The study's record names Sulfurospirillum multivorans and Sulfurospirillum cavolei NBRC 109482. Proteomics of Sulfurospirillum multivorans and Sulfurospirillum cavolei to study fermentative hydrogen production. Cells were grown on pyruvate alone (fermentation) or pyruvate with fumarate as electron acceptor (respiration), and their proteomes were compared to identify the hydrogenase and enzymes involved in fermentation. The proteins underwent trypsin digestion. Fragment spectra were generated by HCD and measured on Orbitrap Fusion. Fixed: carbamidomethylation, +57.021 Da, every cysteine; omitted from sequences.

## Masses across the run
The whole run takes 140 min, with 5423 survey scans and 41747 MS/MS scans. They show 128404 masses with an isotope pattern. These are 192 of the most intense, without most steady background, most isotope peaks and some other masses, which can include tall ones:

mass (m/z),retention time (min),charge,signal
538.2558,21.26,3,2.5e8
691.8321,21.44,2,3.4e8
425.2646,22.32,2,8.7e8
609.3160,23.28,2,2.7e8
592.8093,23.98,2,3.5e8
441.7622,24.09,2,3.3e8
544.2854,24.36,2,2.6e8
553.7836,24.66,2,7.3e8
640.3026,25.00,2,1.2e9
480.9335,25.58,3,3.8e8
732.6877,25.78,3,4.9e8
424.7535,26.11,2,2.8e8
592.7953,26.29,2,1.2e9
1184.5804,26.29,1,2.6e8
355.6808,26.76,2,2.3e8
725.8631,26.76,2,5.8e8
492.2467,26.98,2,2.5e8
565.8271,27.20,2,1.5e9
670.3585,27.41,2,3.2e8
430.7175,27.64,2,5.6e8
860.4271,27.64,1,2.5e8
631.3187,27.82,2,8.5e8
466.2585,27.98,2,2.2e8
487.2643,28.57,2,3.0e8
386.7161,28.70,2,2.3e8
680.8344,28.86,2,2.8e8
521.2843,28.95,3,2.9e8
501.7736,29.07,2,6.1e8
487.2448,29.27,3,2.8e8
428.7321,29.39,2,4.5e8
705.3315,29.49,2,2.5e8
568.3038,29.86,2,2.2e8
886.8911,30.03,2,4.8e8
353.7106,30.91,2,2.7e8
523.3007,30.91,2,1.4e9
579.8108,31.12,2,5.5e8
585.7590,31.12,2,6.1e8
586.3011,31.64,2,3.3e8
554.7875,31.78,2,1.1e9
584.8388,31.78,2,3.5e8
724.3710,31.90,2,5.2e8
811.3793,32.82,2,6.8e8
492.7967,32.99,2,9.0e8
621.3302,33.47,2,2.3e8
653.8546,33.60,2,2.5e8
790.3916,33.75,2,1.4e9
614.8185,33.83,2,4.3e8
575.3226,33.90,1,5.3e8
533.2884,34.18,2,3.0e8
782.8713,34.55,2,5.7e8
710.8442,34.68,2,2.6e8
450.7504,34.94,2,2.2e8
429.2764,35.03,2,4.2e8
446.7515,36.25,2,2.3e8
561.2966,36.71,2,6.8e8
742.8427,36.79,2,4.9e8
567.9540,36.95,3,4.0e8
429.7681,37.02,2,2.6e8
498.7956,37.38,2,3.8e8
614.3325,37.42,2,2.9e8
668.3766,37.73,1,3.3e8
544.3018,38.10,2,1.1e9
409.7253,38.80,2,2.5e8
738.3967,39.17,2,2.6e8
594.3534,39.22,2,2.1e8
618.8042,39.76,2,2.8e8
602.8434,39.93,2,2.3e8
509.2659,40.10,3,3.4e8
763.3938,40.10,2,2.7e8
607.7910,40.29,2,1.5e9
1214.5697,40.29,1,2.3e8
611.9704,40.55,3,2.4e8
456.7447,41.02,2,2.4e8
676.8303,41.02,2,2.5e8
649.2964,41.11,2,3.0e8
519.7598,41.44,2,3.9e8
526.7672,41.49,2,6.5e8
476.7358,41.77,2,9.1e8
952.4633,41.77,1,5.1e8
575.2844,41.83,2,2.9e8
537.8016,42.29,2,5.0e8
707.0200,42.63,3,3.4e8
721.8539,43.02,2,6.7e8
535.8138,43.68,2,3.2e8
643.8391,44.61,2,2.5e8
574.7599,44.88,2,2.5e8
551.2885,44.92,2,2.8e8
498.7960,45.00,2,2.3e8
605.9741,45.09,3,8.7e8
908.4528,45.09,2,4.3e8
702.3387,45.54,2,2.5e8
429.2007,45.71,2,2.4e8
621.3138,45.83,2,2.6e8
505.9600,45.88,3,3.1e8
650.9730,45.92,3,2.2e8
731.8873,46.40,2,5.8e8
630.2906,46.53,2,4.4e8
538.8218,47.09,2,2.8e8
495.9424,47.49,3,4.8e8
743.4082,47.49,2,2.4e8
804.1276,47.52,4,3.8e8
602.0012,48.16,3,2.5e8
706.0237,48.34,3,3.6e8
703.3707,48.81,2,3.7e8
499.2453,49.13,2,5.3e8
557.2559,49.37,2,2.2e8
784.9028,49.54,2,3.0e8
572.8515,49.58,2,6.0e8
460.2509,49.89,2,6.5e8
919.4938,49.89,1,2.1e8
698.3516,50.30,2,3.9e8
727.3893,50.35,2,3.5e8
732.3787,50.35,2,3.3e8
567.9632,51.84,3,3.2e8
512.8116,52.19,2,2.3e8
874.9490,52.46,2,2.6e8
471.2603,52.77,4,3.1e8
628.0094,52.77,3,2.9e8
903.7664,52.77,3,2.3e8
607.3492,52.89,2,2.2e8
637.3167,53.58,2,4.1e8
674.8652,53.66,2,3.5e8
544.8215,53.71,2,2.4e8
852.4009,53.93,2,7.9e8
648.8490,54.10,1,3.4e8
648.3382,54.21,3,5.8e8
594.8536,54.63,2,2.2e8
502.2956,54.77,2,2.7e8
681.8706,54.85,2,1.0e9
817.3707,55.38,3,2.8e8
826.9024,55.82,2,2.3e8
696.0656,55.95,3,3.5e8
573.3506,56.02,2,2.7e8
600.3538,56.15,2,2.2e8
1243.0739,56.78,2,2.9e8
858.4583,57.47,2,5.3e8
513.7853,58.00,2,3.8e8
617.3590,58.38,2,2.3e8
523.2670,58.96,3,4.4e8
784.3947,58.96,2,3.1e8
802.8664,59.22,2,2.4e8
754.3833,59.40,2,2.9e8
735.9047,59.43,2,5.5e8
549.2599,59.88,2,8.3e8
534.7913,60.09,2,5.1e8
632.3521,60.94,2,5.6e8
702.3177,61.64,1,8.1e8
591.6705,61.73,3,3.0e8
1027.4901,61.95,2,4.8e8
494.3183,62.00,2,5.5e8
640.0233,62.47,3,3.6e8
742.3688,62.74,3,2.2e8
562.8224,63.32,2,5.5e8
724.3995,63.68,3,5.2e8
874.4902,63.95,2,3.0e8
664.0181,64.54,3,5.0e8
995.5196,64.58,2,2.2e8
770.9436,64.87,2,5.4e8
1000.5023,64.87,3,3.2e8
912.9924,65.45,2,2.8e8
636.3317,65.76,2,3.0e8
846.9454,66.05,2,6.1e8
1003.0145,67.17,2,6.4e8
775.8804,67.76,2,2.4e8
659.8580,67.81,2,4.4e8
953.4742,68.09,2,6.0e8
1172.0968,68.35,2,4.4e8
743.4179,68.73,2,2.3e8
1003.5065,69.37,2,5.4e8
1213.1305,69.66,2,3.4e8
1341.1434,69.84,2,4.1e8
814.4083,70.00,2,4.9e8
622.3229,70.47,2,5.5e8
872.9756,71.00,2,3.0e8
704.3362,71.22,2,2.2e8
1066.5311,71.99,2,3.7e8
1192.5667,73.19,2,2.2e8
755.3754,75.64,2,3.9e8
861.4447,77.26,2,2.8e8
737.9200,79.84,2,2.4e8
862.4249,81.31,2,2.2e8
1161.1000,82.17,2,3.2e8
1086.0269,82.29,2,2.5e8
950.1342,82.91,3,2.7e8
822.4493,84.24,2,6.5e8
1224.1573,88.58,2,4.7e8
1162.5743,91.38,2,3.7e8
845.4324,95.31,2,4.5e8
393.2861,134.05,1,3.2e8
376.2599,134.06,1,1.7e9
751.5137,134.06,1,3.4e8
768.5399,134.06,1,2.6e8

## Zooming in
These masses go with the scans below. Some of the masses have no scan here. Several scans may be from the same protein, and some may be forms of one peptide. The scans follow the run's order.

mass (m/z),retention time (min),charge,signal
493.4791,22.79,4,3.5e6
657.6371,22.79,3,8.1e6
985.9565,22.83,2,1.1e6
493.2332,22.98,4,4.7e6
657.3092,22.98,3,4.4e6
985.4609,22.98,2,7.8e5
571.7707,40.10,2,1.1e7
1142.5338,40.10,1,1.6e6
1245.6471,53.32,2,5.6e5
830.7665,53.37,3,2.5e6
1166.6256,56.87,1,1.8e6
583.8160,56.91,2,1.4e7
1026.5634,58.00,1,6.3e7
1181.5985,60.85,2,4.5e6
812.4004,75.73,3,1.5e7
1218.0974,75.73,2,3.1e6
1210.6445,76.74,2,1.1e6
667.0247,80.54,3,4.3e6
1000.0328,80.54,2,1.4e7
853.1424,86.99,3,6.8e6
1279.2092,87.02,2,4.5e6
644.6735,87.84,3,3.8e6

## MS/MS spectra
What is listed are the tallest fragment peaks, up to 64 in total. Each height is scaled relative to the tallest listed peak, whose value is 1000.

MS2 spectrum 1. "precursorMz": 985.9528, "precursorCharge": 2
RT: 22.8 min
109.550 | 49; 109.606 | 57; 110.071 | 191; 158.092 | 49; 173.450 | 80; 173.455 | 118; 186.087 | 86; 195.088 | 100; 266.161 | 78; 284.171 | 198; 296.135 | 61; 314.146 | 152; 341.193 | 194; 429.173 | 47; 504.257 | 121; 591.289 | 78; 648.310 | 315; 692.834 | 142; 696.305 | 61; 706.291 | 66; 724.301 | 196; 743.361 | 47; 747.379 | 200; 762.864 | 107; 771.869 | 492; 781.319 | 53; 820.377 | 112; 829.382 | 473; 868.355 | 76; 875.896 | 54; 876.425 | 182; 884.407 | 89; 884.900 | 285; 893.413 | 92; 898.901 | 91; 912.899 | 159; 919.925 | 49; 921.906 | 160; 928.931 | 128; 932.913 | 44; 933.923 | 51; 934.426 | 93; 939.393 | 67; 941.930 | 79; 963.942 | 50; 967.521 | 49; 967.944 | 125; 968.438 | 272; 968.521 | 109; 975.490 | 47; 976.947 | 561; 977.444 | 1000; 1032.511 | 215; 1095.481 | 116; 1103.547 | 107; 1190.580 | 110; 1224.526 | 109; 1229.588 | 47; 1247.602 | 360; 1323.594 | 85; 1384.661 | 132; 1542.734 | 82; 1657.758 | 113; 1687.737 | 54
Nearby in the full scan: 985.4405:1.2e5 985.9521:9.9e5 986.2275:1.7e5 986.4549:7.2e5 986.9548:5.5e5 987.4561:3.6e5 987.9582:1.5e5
Fragment annotation:
284.17,y2+
341.19,y3+
504.26,y4+
591.29,y5+
648.31,y6+
747.38,y7+
876.43,y8+
975.49,y9+
1032.51,y10+
1103.55,y11+
1190.58,y12+
1247.60,y13+
1384.66,y14+
692.83,y14++
743.36,y15++
1542.73,y16+
771.87,y16++
1657.76,y17+
829.38,y17++
893.41,y18++
928.93,y19++
186.09,b2+
314.15,b3+
429.17,b4+
724.30,b7+
781.32,b8+
868.36,b9+
939.39,b10+
1095.48,b12+
1224.53,b13+
1323.59,b14+
1687.74,b18+
912.90,b19++
266.16,y2-H2O+
1229.59,y13-H2O+
762.86,y16-H2O++
820.38,y17-H2O++
884.41,y18-H2O++
884.90,y18-NH3++
919.93,y19-H2O++
296.14,b3-H2O+
706.29,b7-H2O+
158.09,a2+
696.31,a7+
976.95,precursor-H2O++
977.44,precursor-NH3++
195.09,int HG
110.07,Imm-H
Sequence: NAQN[+0.9840]GTHGSAGVEVGSYGHK, almost certain
Protein: Outer membrane receptor (SMUL_2085, A0AA86AM44)

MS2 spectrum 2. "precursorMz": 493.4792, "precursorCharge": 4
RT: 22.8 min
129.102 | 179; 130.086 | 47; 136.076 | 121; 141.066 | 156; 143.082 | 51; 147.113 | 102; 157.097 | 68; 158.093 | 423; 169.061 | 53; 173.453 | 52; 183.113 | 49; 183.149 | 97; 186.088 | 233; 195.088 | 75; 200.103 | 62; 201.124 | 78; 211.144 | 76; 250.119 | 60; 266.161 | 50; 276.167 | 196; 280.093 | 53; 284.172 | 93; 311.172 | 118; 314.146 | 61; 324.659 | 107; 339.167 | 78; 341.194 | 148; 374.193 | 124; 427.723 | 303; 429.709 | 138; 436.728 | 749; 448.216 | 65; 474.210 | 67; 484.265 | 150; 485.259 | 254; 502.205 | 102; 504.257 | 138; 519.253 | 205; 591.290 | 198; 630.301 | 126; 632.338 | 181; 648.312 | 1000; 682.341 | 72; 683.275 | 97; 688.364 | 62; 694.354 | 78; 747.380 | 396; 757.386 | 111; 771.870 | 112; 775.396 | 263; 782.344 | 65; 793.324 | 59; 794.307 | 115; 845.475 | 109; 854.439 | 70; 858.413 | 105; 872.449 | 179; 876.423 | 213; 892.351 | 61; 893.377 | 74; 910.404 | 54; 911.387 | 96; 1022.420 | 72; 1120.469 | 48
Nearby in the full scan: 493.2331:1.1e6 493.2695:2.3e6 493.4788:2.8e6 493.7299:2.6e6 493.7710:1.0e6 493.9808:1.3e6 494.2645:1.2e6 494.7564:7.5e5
Same neutral mass as scan 1, in a different charge state and at about the same time. Shared peaks include that scan's y2+, y3+, y4+, y5+, y6+, y7+, y8+ and y16++.
Fragment annotation:
147.11,y1+
284.17,y2+
341.19,y3+
504.26,y4+
591.29,y5+
648.31,y6+
324.66,y6++
747.38,y7+
374.19,y7++
876.42,y8+
771.87,y16++
186.09,b2+
314.15,b3+
129.10,y1-H2O+
130.09,y1-NH3+
266.16,y2-H2O+
630.30,y6-H2O+
858.41,y8-H2O+
429.71,y8-H2O++
169.06,b2-NH3+
158.09,a2+
157.10,int GV
195.09,int HG
200.10,int AQ
136.08,Imm-Y
Sequence: NAQN[+0.9840]GTHGSAGVEVGSYGHK, highly likely
Protein: Outer membrane receptor (SMUL_2085, A0AA86AM44)

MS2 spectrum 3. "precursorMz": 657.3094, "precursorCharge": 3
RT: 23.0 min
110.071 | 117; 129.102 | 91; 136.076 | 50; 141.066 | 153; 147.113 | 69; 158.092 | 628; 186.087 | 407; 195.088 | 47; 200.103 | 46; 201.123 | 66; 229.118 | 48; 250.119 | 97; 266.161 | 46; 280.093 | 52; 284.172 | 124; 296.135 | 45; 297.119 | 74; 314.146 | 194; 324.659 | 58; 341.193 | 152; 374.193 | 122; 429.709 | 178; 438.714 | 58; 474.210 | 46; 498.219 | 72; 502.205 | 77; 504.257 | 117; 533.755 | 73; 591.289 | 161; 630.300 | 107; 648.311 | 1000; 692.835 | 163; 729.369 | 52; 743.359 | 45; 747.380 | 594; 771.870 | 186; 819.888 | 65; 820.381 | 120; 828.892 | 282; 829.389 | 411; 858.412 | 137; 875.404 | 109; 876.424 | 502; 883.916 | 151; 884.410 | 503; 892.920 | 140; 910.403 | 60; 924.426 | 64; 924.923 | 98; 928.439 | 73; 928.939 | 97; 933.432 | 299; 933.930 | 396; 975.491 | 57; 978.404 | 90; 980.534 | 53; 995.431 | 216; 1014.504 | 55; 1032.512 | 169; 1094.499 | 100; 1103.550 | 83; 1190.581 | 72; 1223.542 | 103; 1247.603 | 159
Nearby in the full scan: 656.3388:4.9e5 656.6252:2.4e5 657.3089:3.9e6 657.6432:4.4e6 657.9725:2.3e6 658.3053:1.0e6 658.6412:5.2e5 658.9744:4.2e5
Compared with scan 2, the neutral mass is about 0.98 Da lighter. The peaks in common include scan 2's y4+, y5+, y6+, y6++, y7+, y7++, y8+ and y16++.
Fragment annotation:
147.11,y1+
284.17,y2+
341.19,y3+
504.26,y4+
591.29,y5+
648.31,y6+
324.66,y6++
747.38,y7+
374.19,y7++
876.42,y8+
438.71,y8++
975.49,y9+
1032.51,y10+
1103.55,y11+
1190.58,y12+
1247.60,y13+
692.84,y14++
743.36,y15++
771.87,y16++
828.89,y17++
892.92,y18++
928.44,y19++
186.09,b2+
314.15,b3+
995.43,b11+
498.22,b11++
1094.50,b12+
1223.54,b13+
129.10,y1-H2O+
266.16,y2-H2O+
630.30,y6-H2O+
729.37,y7-H2O+
858.41,y8-H2O+
429.71,y8-H2O++
1014.50,y10-H2O+
819.89,y17-H2O++
820.38,y17-NH3++
883.92,y18-H2O++
884.41,y18-NH3++
296.14,b3-H2O+
297.12,b3-NH3+
978.40,b11-NH3+
158.09,a2+
195.09,int HG
200.10,int AQ
201.12,int VE-CO
229.12,int VE
110.07,Imm-H
136.08,Imm-Y
829.39,y17++ iso1
928.94,y19++ iso1
Sequence: NAQNGTHGSAGVEVGSYGHK, almost certain
Protein: Outer membrane receptor (SMUL_2085, A0AA86AM44)

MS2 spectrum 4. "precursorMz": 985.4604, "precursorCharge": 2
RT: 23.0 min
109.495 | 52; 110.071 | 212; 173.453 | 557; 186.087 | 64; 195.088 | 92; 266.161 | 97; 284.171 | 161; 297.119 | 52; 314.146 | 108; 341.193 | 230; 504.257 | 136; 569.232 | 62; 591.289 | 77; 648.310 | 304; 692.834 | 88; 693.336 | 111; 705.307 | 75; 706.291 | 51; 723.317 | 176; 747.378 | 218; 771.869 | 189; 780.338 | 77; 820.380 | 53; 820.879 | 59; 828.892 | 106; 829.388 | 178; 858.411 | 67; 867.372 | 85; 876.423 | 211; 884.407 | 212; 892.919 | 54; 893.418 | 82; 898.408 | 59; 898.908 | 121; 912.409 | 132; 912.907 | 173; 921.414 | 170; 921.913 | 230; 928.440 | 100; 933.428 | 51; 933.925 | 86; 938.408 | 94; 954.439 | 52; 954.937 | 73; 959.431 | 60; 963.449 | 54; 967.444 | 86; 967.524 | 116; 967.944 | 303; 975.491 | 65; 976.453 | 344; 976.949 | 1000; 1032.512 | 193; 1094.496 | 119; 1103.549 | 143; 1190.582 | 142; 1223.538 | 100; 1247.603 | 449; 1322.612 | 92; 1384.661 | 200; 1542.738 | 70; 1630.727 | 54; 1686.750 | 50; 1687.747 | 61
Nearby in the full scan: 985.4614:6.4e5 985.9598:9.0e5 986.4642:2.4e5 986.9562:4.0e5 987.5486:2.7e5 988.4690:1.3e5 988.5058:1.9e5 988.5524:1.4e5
Same neutral mass as scan 3, at another charge and at about the same time. Recurring here: scan 3's y11+, y12+, y13+, y14++, y16++, y17++, y18++ and y19++.
Fragment annotation:
284.17,y2+
341.19,y3+
504.26,y4+
591.29,y5+
648.31,y6+
747.38,y7+
876.42,y8+
975.49,y9+
1032.51,y10+
1103.55,y11+
1190.58,y12+
1247.60,y13+
1384.66,y14+
692.83,y14++
1542.74,y16+
771.87,y16++
828.89,y17++
892.92,y18++
928.44,y19++
186.09,b2+
314.15,b3+
723.32,b7+
780.34,b8+
867.37,b9+
938.41,b10+
1094.50,b12+
1223.54,b13+
1322.61,b14+
1686.75,b18+
912.41,b19++
266.16,y2-H2O+
858.41,y8-H2O+
820.38,y17-NH3++
884.41,y18-NH3++
297.12,b3-NH3+
569.23,b6-NH3+
705.31,b7-H2O+
706.29,b7-NH3+
976.45,precursor-H2O++
976.95,precursor-NH3++
195.09,int HG
110.07,Imm-H
693.34,y14++ iso1
820.88,y17-NH3++ iso1
829.39,y17++ iso1
893.42,y18++ iso1
912.91,b19++ iso1
1687.75,b18+ iso1
Sequence: NAQNGTHGSAGVEVGSYGHK, almost certain
Protein: Outer membrane receptor (SMUL_2085, A0AA86AM44)

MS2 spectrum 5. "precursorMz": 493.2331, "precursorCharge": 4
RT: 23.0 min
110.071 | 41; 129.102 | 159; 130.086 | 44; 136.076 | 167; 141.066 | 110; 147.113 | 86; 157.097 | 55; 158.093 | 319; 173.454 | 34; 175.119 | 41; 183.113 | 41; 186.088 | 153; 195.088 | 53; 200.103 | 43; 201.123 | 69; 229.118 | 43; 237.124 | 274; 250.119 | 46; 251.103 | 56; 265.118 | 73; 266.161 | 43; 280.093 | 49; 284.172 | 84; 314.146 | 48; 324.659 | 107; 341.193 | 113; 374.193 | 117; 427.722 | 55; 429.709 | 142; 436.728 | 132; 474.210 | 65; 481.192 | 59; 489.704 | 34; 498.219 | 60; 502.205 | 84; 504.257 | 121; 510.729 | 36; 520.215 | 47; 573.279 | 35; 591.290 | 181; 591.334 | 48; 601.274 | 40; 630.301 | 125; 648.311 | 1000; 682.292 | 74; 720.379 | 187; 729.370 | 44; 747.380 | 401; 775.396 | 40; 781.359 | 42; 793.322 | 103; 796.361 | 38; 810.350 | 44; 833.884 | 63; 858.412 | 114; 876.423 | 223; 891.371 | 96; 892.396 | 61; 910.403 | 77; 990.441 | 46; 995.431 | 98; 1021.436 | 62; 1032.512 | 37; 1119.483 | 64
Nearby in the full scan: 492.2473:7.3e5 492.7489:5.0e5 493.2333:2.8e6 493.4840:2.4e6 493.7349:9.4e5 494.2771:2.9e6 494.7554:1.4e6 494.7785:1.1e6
Same neutral mass as scan 4, in a different charge state and at about the same time. Recurring here: that scan's y2+, y3+, y4+, y5+, y6+, y7+, y8+ and y10+.
Fragment annotation:
147.11,y1+
284.17,y2+
341.19,y3+
504.26,y4+
591.29,y5+
648.31,y6+
324.66,y6++
747.38,y7+
374.19,y7++
876.42,y8+
1032.51,y10+
186.09,b2+
314.15,b3+
995.43,b11+
498.22,b11++
129.10,y1-H2O+
130.09,y1-NH3+
266.16,y2-H2O+
573.28,y5-H2O+
630.30,y6-H2O+
729.37,y7-H2O+
858.41,y8-H2O+
429.71,y8-H2O++
489.70,b11-NH3++
158.09,a2+
157.10,int GV
195.09,int HG
200.10,int AQ
201.12,int VE-CO
229.12,int VE
251.10,int SY
110.07,Imm-H
136.08,Imm-Y
Sequence: NAQNGTHGSAGVEVGSYGHK, almost certain
Protein: Outer membrane receptor (SMUL_2085, A0AA86AM44)

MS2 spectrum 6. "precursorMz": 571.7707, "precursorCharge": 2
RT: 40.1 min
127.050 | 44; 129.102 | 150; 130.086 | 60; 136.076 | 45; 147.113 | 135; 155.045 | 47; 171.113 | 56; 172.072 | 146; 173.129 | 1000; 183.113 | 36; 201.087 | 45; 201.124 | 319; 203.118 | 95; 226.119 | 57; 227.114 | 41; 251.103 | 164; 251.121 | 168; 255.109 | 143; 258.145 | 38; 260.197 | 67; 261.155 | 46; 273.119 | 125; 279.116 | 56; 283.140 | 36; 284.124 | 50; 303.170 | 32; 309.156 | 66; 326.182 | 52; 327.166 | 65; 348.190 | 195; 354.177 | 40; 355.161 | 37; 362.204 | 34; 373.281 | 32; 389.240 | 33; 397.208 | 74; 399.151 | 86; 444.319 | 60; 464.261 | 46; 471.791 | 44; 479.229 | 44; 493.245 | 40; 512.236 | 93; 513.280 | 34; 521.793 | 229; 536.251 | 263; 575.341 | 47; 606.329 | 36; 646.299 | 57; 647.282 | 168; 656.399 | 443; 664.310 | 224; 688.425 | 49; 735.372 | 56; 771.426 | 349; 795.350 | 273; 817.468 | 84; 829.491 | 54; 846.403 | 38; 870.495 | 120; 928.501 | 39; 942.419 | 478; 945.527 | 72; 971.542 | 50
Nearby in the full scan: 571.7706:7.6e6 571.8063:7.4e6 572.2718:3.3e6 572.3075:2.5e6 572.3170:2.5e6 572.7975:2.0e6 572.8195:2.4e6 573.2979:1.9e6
Fragment annotation:
147.11,y1+
261.16,y2+
536.25,y5+
942.42,y8+
201.12,b2+
348.19,b3+
479.23,b4+
664.31,b6+
795.35,b7+
129.10,y1-H2O+
130.09,y1-NH3+
183.11,b2-H2O+
646.30,b6-H2O+
647.28,b6-NH3+
173.13,a2+
251.12,int FM-CO
279.12,int FM
Sequence: SIFMQGMSNK, almost certain
Protein: Outer membrane receptor (SMUL_2085, A0AA86AM44)
Apparently also in the isolation window: GNTVDPDAIIK [z=2] - b2+ 172.07, y2+ 260.20, b3+ 273.12, y3+ 373.28, y4+ 444.32, y6+ 656.40, y7+ 771.43, y8+ 870.50, y9+ 971.54

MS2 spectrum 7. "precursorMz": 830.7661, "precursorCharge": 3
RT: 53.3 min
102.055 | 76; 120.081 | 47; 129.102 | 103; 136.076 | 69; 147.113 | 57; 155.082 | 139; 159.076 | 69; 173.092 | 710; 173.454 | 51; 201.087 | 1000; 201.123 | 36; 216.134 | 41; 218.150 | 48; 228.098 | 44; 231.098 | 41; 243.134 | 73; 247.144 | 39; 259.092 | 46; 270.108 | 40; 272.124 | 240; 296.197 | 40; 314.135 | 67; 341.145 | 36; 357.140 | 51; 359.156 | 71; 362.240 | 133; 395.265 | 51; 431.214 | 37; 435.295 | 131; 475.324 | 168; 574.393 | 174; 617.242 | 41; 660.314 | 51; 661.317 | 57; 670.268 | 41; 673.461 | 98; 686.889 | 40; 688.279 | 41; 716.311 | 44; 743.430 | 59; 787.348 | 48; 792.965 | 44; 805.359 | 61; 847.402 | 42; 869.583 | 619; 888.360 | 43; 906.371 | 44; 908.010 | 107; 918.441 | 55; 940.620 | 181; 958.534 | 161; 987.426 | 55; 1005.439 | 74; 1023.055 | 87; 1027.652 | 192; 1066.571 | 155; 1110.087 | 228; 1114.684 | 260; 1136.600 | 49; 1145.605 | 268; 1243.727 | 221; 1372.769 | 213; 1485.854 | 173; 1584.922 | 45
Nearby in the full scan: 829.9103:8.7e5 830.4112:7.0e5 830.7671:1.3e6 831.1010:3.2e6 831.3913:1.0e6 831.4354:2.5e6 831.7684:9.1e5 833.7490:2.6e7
Fragment annotation:
147.11,y1+
362.24,y3+
475.32,y4+
574.39,y5+
673.46,y6+
869.58,y8+
435.30,y8++
940.62,y9+
1027.65,y10+
1114.68,y11+
1243.73,y12+
1372.77,y13+
686.89,y13++
1485.85,y14+
743.43,y14++
1584.92,y15+
792.97,y15++
908.01,y17++
958.53,y18++
1023.06,y19++
1066.57,y20++
1110.09,y21++
1145.61,y22++
201.09,b2+
272.12,b3+
359.16,b4+
906.37,b9+
1005.44,b10+
129.10,y1-H2O+
1136.60,y22-H2O++
341.15,b4-H2O+
888.36,b9-H2O+
987.43,b10-H2O+
173.09,a2+
159.08,int AS
201.12,int IS
216.13,int SK
231.10,int ET
243.13,int LE
259.09,int EE
296.20,int PVV
395.27,int PVVV
431.21,int TTEV
102.06,Imm-E
Sequence: AEASSETTEVLEESSAPVVVISKK, almost certain
Protein: Outer membrane receptor (SMUL_2085, A0AA86AM44)

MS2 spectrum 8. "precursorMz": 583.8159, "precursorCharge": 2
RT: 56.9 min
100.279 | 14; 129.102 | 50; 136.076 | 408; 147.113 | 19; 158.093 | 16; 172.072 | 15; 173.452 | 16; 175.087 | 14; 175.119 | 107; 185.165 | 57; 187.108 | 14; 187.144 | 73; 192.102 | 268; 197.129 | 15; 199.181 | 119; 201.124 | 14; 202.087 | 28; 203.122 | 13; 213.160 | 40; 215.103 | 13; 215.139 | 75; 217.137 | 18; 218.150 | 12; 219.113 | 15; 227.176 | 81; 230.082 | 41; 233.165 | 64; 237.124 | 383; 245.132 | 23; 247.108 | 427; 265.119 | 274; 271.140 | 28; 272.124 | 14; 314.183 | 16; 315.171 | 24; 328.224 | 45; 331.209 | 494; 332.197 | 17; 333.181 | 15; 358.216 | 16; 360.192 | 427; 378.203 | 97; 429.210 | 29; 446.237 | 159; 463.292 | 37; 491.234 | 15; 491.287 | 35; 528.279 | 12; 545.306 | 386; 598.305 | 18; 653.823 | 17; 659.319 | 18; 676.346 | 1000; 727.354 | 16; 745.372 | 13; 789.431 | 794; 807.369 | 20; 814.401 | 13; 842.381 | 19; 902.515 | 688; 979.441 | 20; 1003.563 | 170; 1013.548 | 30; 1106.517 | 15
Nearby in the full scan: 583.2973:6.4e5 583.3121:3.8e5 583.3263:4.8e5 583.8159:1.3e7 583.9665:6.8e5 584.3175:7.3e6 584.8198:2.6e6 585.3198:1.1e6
Fragment annotation:
175.12,y1+
331.21,y3+
446.24,y4+
545.31,y5+
676.35,y6+
789.43,y7+
902.52,y8+
1003.56,y9+
265.12,b2+
378.20,b3+
491.29,b4+
158.09,y1-NH3+
314.18,y3-NH3+
429.21,y4-NH3+
528.28,y5-NH3+
659.32,y6-NH3+
247.11,b2-H2O+
360.19,b3-H2O+
237.12,a2+
463.29,a4+
187.11,int VD-CO
187.14,int TL-CO
197.13,int TL-H2O
199.18,int LL-CO
215.10,int VD
215.14,int TL
217.14,int LM-CO
227.18,int LL
245.13,int LM
272.12,int VDG
328.22,int TLL
358.22,int LLM
136.08,Imm-Y
Sequence: YTLLMVDGVR, almost certain
Protein: Outer membrane receptor (SMUL_2085, A0AA86AM44)

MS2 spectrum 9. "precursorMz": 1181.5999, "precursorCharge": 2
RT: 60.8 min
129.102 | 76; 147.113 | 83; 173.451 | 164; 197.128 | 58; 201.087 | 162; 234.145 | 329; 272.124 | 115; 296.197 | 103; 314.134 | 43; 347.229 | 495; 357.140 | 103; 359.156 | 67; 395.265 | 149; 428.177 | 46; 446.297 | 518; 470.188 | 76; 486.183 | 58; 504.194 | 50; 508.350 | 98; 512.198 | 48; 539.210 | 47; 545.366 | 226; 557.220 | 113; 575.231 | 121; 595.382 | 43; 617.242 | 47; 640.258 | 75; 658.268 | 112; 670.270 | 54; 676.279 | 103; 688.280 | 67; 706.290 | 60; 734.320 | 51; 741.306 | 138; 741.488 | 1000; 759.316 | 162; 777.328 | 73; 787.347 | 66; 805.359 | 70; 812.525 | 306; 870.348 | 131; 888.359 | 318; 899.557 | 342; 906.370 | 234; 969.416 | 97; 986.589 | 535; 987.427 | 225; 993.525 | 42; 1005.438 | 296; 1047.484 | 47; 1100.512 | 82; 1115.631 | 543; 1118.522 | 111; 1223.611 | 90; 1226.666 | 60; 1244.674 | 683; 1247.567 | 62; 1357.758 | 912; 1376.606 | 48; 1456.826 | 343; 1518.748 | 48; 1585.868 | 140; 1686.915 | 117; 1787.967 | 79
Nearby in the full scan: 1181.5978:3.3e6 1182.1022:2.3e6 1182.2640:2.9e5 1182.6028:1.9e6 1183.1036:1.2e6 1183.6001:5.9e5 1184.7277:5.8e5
Against scan 7, this peptide measures about 128.09 Da lighter. The peaks in common include scan 7's b2+, b3+, b4+, b9+, b10+ and y1+. Shifted by that mass: scan 7's y3+ to 234.15 (y2+ here), y4+ to 347.23 (y3+ here), y5+ to 446.30 (y4+ here), y6+ to 545.37 (y5+ here), y8+ to 741.49 (y7+ here).
Fragment annotation:
147.11,y1+
234.15,y2+
347.23,y3+
446.30,y4+
545.37,y5+
741.49,y7+
812.53,y8+
899.56,y9+
986.59,y10+
1115.63,y11+
1244.67,y12+
1357.76,y13+
1456.83,y14+
1585.87,y15+
1686.92,y16+
1787.97,y17+
201.09,b2+
272.12,b3+
359.16,b4+
575.23,b6+
676.28,b7+
777.33,b8+
906.37,b9+
1005.44,b10+
1118.52,b11+
1247.57,b12+
1376.61,b13+
129.10,y1-H2O+
1226.67,y12-H2O+
993.53,y19-H2O++
428.18,b5-H2O+
557.22,b6-H2O+
658.27,b7-H2O+
759.32,b8-H2O+
888.36,b9-H2O+
987.43,b10-H2O+
1100.51,b11-H2O+
197.13,int PV
296.20,int PVV
395.27,int PVVV
508.35,int PVVVI
595.38,int PVVVIS
Sequence: AEASSETTEVLEESSAPVVVISK, almost certain
Protein: Outer membrane receptor (SMUL_2085, A0AA86AM44)

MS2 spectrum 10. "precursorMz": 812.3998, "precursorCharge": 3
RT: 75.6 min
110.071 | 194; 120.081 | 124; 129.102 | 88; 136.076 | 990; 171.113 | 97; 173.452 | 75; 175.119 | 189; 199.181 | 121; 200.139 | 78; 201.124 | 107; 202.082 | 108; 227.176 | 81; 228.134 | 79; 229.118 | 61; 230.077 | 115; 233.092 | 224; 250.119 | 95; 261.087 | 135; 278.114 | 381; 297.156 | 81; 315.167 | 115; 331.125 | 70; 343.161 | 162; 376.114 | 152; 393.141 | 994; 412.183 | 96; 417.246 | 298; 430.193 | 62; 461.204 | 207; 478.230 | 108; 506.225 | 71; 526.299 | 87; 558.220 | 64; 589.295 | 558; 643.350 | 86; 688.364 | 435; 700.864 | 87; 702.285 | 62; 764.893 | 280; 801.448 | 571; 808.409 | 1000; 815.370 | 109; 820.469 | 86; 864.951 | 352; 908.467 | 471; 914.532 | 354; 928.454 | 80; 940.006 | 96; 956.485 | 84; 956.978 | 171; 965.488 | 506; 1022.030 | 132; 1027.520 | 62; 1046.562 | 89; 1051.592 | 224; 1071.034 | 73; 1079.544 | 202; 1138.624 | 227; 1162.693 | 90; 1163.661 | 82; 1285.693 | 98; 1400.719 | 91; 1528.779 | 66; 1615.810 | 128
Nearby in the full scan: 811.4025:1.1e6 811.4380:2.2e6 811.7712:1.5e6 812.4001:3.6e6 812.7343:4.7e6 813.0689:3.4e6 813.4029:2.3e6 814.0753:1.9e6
Fragment annotation:
175.12,y1+
417.25,y3+
589.30,y5+
688.36,y6+
801.45,y7+
914.53,y8+
1051.59,y9+
526.30,y9++
1138.62,y10+
1285.69,y11+
643.35,y11++
1400.72,y12+
700.86,y12++
1528.78,y14+
764.89,y14++
1615.81,y15+
808.41,y15++
864.95,y16++
908.47,y17++
965.49,y18++
1022.03,y19++
1079.54,y20++
278.11,b2+
393.14,b3+
506.23,b4+
956.49,y18-H2O++
956.98,y18-NH3++
1071.03,y20-NH3++
261.09,b2-NH3+
376.11,b3-NH3+
250.12,a2+
478.23,a4+
199.18,int LL-CO
200.14,int LN-CO
201.12,int SI
202.08,int NS
227.18,int LL
228.13,int LN
229.12,int DL
230.08,int ND
297.16,int LNS-H2O
315.17,int LNS
331.13,int SGAD
343.16,int NDL
430.19,int DLNS
110.07,Imm-H
120.08,Imm-F
136.08,Imm-Y
Sequence: YNDLNSISGADFSHLLVGDIER, almost certain
Protein: Outer membrane receptor (SMUL_2085, A0AA86AM44)

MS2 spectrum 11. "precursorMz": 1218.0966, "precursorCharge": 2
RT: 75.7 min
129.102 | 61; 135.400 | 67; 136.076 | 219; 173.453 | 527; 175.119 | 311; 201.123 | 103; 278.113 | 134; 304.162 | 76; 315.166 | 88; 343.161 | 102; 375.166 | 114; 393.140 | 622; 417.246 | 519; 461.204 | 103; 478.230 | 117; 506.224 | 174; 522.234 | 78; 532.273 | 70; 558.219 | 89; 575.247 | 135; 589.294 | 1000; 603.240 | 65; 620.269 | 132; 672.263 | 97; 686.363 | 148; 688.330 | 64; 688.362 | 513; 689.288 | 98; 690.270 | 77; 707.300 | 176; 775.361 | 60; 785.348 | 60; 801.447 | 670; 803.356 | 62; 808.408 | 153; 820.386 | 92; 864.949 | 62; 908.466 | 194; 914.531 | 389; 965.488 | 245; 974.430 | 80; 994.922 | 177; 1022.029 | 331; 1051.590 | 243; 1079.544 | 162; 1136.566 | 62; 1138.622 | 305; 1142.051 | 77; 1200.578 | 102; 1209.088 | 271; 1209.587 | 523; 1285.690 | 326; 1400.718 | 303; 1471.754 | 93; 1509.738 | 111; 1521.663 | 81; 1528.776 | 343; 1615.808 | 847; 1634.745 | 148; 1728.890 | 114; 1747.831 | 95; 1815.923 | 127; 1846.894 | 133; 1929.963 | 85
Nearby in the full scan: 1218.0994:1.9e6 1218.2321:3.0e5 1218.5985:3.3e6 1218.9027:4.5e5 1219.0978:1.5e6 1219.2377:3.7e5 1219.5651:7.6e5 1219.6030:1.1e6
The same neutral mass as scan 10, at another charge and at about the same time. Shared peaks include that scan's y14+, y15+, y15++, y16++, y17++, y18++, y19++ and y20++.
Fragment annotation:
175.12,y1+
304.16,y2+
417.25,y3+
532.27,y4+
589.29,y5+
688.36,y6+
801.45,y7+
914.53,y8+
1051.59,y9+
1138.62,y10+
1285.69,y11+
1400.72,y12+
1471.75,y13+
1528.78,y14+
1615.81,y15+
808.41,y15++
1728.89,y16+
864.95,y16++
1815.92,y17+
908.47,y17++
1929.96,y18+
965.49,y18++
1022.03,y19++
1079.54,y20++
1136.57,y21++
278.11,b2+
393.14,b3+
506.22,b4+
620.27,b5+
707.30,b6+
820.39,b7+
1521.66,b14+
1634.75,b15+
1747.83,b16+
1846.89,b17+
603.24,b5-NH3+
689.29,b6-H2O+
690.27,b6-NH3+
803.36,b7-NH3+
478.23,a4+
1209.09,precursor-H2O++
1209.59,precursor-NH3++
201.12,int SI
315.17,int LNS
343.16,int NDL
136.08,Imm-Y
Sequence: YNDLNSISGADFSHLLVGDIER, almost certain
Protein: Outer membrane receptor (SMUL_2085, A0AA86AM44)

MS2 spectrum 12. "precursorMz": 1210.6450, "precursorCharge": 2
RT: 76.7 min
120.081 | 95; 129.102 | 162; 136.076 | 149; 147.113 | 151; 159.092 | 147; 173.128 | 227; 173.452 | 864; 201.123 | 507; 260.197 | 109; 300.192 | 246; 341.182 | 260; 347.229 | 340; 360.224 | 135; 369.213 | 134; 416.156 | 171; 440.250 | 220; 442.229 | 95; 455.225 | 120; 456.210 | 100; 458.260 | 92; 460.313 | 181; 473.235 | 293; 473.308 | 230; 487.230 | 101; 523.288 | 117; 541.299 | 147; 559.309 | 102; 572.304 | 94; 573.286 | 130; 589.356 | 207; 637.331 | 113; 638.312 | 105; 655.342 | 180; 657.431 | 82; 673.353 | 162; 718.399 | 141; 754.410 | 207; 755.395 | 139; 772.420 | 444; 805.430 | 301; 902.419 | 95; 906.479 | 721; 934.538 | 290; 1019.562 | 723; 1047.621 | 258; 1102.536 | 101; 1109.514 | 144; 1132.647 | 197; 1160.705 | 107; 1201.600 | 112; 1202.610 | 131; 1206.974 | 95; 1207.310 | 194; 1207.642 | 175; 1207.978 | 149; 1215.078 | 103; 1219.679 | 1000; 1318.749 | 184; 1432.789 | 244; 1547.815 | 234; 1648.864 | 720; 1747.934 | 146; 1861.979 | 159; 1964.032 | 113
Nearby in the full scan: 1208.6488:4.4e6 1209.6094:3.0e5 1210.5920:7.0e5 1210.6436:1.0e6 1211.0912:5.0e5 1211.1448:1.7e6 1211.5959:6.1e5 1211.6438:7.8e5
Fragment annotation:
147.11,y1+
260.20,y2+
347.23,y3+
460.31,y4+
589.36,y5+
718.40,y6+
805.43,y7+
906.48,y8+
1019.56,y9+
1132.65,y10+
1219.68,y11+
1318.75,y12+
1432.79,y13+
1547.82,y14+
1648.86,y15+
1747.93,y16+
1861.98,y17+
201.12,b2+
300.19,b3+
458.26,b5+
559.31,b6+
673.35,b7+
772.42,b8+
1102.54,b11+
1201.60,b12+
129.10,y1-H2O+
369.21,b4-H2O+
440.25,b5-H2O+
541.30,b6-H2O+
655.34,b7-H2O+
754.41,b8-H2O+
755.40,b8-NH3+
173.13,a2+
1202.61,b12+ iso1
Sequence: SLVSATNVTDNVSIITSEELSLK, almost certain
Protein: Outer membrane receptor (SMUL_2085, A0AA86AM44)
Apparently also in the isolation window: WDNVDSDNGEQILGGYAILNVK [z=2] - y3+ 360.22, b3+ 416.16, y4+ 473.31, y6+ 657.43, y9+ 934.54, y10+ 1047.62, y11+ 1160.71

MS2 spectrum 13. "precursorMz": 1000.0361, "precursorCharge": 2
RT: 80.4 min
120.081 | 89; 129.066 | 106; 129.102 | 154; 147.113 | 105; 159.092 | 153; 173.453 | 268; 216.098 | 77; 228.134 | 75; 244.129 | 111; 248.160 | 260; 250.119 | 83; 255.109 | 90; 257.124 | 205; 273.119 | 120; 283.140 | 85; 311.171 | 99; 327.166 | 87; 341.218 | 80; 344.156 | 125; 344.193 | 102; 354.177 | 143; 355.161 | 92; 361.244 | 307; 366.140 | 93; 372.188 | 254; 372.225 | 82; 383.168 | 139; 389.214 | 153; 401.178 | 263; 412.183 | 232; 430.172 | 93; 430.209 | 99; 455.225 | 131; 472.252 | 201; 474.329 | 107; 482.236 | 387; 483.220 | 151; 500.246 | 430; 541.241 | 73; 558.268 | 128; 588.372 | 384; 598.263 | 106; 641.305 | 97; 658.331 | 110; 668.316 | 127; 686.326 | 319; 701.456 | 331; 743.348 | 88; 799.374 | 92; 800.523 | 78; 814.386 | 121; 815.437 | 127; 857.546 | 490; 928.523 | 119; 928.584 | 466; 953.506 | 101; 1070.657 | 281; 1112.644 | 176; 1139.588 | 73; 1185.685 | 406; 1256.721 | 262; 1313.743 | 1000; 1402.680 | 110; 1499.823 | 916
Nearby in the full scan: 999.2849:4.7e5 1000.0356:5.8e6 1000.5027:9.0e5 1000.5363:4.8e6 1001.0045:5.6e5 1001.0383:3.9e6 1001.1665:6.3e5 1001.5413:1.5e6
Fragment annotation:
147.11,y1+
248.16,y2+
361.24,y3+
474.33,y4+
588.37,y5+
701.46,y6+
800.52,y7+
857.55,y8+
928.58,y9+
1070.66,y11+
1185.69,y12+
1256.72,y13+
1313.74,y14+
1499.82,y15+
129.07,b2+
257.12,b3+
344.16,b4+
401.18,b5+
500.25,b6+
686.33,b7+
743.35,b8+
814.39,b9+
129.10,y1-H2O+
383.17,b5-H2O+
482.24,b6-H2O+
483.22,b6-NH3+
668.32,b7-H2O+
472.25,a6+
658.33,a7+
216.10,int QS
228.13,int IN
244.13,int SGV
255.11,int QSG-H2O
273.12,int QSG
341.22,int INI
372.19,int QSGV
430.17,int WGAD
430.21,int SGVW
159.09,Imm-W
Sequence: GAQSGVWGADAAAGVINIITK, almost certain
Protein: Outer membrane receptor (SMUL_2085, A0AA86AM44)

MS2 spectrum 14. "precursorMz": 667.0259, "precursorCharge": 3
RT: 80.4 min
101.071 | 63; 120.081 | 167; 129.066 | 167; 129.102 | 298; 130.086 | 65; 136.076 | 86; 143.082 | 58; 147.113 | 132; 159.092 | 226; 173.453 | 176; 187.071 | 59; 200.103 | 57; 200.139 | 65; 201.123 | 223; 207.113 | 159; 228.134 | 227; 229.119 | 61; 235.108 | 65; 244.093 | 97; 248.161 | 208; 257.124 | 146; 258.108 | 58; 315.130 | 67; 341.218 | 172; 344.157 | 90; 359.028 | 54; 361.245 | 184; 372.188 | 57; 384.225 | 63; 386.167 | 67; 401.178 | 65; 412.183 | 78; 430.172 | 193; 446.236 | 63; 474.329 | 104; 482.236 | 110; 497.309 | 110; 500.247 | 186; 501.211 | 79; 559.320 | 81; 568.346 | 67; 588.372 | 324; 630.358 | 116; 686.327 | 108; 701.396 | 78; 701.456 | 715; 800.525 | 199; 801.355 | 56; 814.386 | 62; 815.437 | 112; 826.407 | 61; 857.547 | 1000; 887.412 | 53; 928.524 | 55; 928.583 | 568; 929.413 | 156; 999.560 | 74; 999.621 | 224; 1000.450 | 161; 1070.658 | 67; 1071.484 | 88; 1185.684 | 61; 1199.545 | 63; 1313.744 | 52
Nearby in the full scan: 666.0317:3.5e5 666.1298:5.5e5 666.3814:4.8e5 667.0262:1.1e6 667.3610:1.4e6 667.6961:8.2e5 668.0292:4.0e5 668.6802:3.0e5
The same neutral mass as scan 13, at another charge and at about the same time. The peaks in common include that scan's y5+, y6+, y7+, y8+, y9+, y11+, y12+ and y14+.
Fragment annotation:
147.11,y1+
248.16,y2+
361.25,y3+
474.33,y4+
588.37,y5+
701.46,y6+
800.53,y7+
857.55,y8+
928.58,y9+
999.62,y10+
1070.66,y11+
1185.68,y12+
1313.74,y14+
129.07,b2+
257.12,b3+
344.16,b4+
401.18,b5+
500.25,b6+
686.33,b7+
814.39,b9+
929.41,b10+
1000.45,b11+
1071.48,b12+
1199.55,b14+
129.10,y1-H2O+
130.09,y1-NH3+
482.24,b6-H2O+
101.07,a2+
143.08,int AA
187.07,int AD
200.10,int AQ
200.14,int IN-CO
228.13,int IN
244.09,int GAD
258.11,int ADA
315.13,int GADA
341.22,int INI
372.19,int QSGV
384.23,int GVIN
430.17,int WGAD
159.09,Imm-W
Sequence: GAQSGVWGADAAAGVINIITK, almost certain
Protein: Outer membrane receptor (SMUL_2085, A0AA86AM44)

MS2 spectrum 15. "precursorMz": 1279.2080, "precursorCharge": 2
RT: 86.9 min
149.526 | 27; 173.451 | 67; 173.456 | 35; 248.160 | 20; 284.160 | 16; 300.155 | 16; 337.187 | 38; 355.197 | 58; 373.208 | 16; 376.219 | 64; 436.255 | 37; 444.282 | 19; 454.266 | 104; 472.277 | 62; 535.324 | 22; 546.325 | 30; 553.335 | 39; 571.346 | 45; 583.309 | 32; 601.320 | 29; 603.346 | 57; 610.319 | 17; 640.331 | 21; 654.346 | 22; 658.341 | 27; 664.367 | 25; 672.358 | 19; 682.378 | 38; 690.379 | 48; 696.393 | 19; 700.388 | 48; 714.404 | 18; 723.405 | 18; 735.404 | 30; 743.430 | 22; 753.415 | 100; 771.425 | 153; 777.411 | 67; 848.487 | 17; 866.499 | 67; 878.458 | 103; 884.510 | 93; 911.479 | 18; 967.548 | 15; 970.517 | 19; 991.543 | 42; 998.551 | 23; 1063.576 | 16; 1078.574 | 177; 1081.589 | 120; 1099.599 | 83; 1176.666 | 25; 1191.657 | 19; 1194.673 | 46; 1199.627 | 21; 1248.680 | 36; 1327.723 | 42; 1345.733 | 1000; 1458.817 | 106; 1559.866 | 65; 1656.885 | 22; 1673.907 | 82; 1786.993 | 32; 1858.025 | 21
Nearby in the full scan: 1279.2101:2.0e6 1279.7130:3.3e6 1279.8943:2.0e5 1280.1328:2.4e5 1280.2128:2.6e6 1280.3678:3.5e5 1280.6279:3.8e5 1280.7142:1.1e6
Fragment annotation:
248.16,y2+
376.22,y4+
546.33,y6+
603.35,y7+
690.38,y8+
777.41,y9+
878.46,y10+
991.54,y11+
1078.57,y12+
1191.66,y13+
1248.68,y14+
1345.73,y15+
1458.82,y16+
1559.87,y17+
1673.91,y18+
1786.99,y19+
1858.03,y20+
373.21,b4+
472.28,b5+
571.35,b6+
700.39,b7+
771.43,b8+
884.51,b9+
998.55,b10+
1099.60,b11+
1327.72,y15-H2O+
664.37,y15-H2O++
1656.89,y18-NH3+
355.20,b4-H2O+
454.27,b5-H2O+
553.34,b6-H2O+
682.38,b7-H2O+
753.42,b8-H2O+
866.50,b9-H2O+
1081.59,b11-H2O+
1194.67,b12-H2O+
444.28,a5+
743.43,a8+
300.16,int VEA
Sequence: GITTVVEALNTIPGISITSSGGLGATK, almost certain
Protein: Outer membrane receptor (SMUL_2085, A0AA86AM44)

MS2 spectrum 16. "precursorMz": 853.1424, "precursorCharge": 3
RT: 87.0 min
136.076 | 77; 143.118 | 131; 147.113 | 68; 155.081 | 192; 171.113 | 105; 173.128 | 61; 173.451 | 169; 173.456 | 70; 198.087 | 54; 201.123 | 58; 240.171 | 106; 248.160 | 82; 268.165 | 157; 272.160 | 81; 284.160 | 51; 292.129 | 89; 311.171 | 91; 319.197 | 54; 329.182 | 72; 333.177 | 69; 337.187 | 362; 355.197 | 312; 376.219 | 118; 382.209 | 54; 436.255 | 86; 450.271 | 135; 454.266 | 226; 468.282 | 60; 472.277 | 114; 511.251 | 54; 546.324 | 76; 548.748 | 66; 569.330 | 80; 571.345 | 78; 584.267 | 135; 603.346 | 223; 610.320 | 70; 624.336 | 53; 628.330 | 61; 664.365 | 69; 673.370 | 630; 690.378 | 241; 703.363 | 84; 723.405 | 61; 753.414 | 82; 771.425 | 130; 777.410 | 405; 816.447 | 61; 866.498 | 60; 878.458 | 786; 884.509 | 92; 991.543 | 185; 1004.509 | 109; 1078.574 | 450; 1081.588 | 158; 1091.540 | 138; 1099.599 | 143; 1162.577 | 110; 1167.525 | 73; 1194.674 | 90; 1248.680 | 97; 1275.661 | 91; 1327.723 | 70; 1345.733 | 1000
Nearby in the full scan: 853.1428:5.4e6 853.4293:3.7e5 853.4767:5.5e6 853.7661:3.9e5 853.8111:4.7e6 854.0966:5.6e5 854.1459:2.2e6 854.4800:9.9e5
The same neutral mass as scan 15, at another charge and at about the same time. Shared peaks include that scan's y7+, y8+, y9+, y10+, y11+, y12+, y14+ and y15+.
Fragment annotation:
147.11,y1+
248.16,y2+
319.20,y3+
376.22,y4+
546.32,y6+
603.35,y7+
690.38,y8+
777.41,y9+
878.46,y10+
991.54,y11+
1078.57,y12+
1248.68,y14+
1345.73,y15+
673.37,y15++
171.11,b2+
272.16,b3+
472.28,b5+
571.35,b6+
771.43,b8+
884.51,b9+
1099.60,b11+
1327.72,y15-H2O+
664.37,y15-H2O++
355.20,b4-H2O+
454.27,b5-H2O+
753.41,b8-H2O+
866.50,b9-H2O+
1081.59,b11-H2O+
1194.67,b12-H2O+
143.12,a2+
155.08,int PG
173.13,int TV-CO
201.12,int TV
268.17,int IPG
311.17,int LNT-H2O
329.18,int LNT
468.28,int PGISI
569.33,int PGISIT
Sequence: GITTVVEALNTIPGISITSSGGLGATK, almost certain
Protein: Outer membrane receptor (SMUL_2085, A0AA86AM44)

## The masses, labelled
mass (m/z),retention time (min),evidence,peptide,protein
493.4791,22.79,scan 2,NAQN[+0.9840]GTHGSAGVEVGSYGHK,Outer membrane receptor (A0AA86AM44)
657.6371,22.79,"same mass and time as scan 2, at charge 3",NAQN[+0.9840]GTHGSAGVEVGSYGHK,Outer membrane receptor (A0AA86AM44)
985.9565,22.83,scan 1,NAQN[+0.9840]GTHGSAGVEVGSYGHK,Outer membrane receptor (A0AA86AM44)
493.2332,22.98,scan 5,NAQNGTHGSAGVEVGSYGHK,Outer membrane receptor (A0AA86AM44)
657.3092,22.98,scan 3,NAQNGTHGSAGVEVGSYGHK,Outer membrane receptor (A0AA86AM44)
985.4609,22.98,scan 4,NAQNGTHGSAGVEVGSYGHK,Outer membrane receptor (A0AA86AM44)
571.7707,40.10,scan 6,SIFMQGMSNK,Outer membrane receptor (A0AA86AM44)
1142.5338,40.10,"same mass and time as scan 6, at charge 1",SIFMQGMSNK,Outer membrane receptor (A0AA86AM44)
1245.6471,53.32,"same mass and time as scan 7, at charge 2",AEASSETTEVLEESSAPVVVISKK,Outer membrane receptor (A0AA86AM44)
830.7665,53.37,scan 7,AEASSETTEVLEESSAPVVVISKK,Outer membrane receptor (A0AA86AM44)
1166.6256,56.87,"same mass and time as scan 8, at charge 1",YTLLMVDGVR,Outer membrane receptor (A0AA86AM44)
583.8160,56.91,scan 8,YTLLMVDGVR,Outer membrane receptor (A0AA86AM44)
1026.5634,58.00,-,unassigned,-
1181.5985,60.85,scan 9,AEASSETTEVLEESSAPVVVISK,Outer membrane receptor (A0AA86AM44)
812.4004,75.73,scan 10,YNDLNSISGADFSHLLVGDIER,Outer membrane receptor (A0AA86AM44)
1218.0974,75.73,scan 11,YNDLNSISGADFSHLLVGDIER,Outer membrane receptor (A0AA86AM44)
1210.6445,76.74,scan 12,SLVSATNVTDNVSIITSEELSLK,Outer membrane receptor (A0AA86AM44)
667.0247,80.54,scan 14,GAQSGVWGADAAAGVINIITK,Outer membrane receptor (A0AA86AM44)
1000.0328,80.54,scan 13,GAQSGVWGADAAAGVINIITK,Outer membrane receptor (A0AA86AM44)
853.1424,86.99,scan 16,GITTVVEALNTIPGISITSSGGLGATK,Outer membrane receptor (A0AA86AM44)
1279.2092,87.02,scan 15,GITTVVEALNTIPGISITSSGGLGATK,Outer membrane receptor (A0AA86AM44)
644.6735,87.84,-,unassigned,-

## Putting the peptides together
- Scans 1, 2, 3, 4, 5, 6, 7, 8, 9, 10, 11, 12, 13, 14, 15 and 16: 9 peptides of Outer membrane receptor (SMUL_2085, A0AA86AM44). These scans cover residues 45-68, 82-173 and 179-219 of its 655 residues.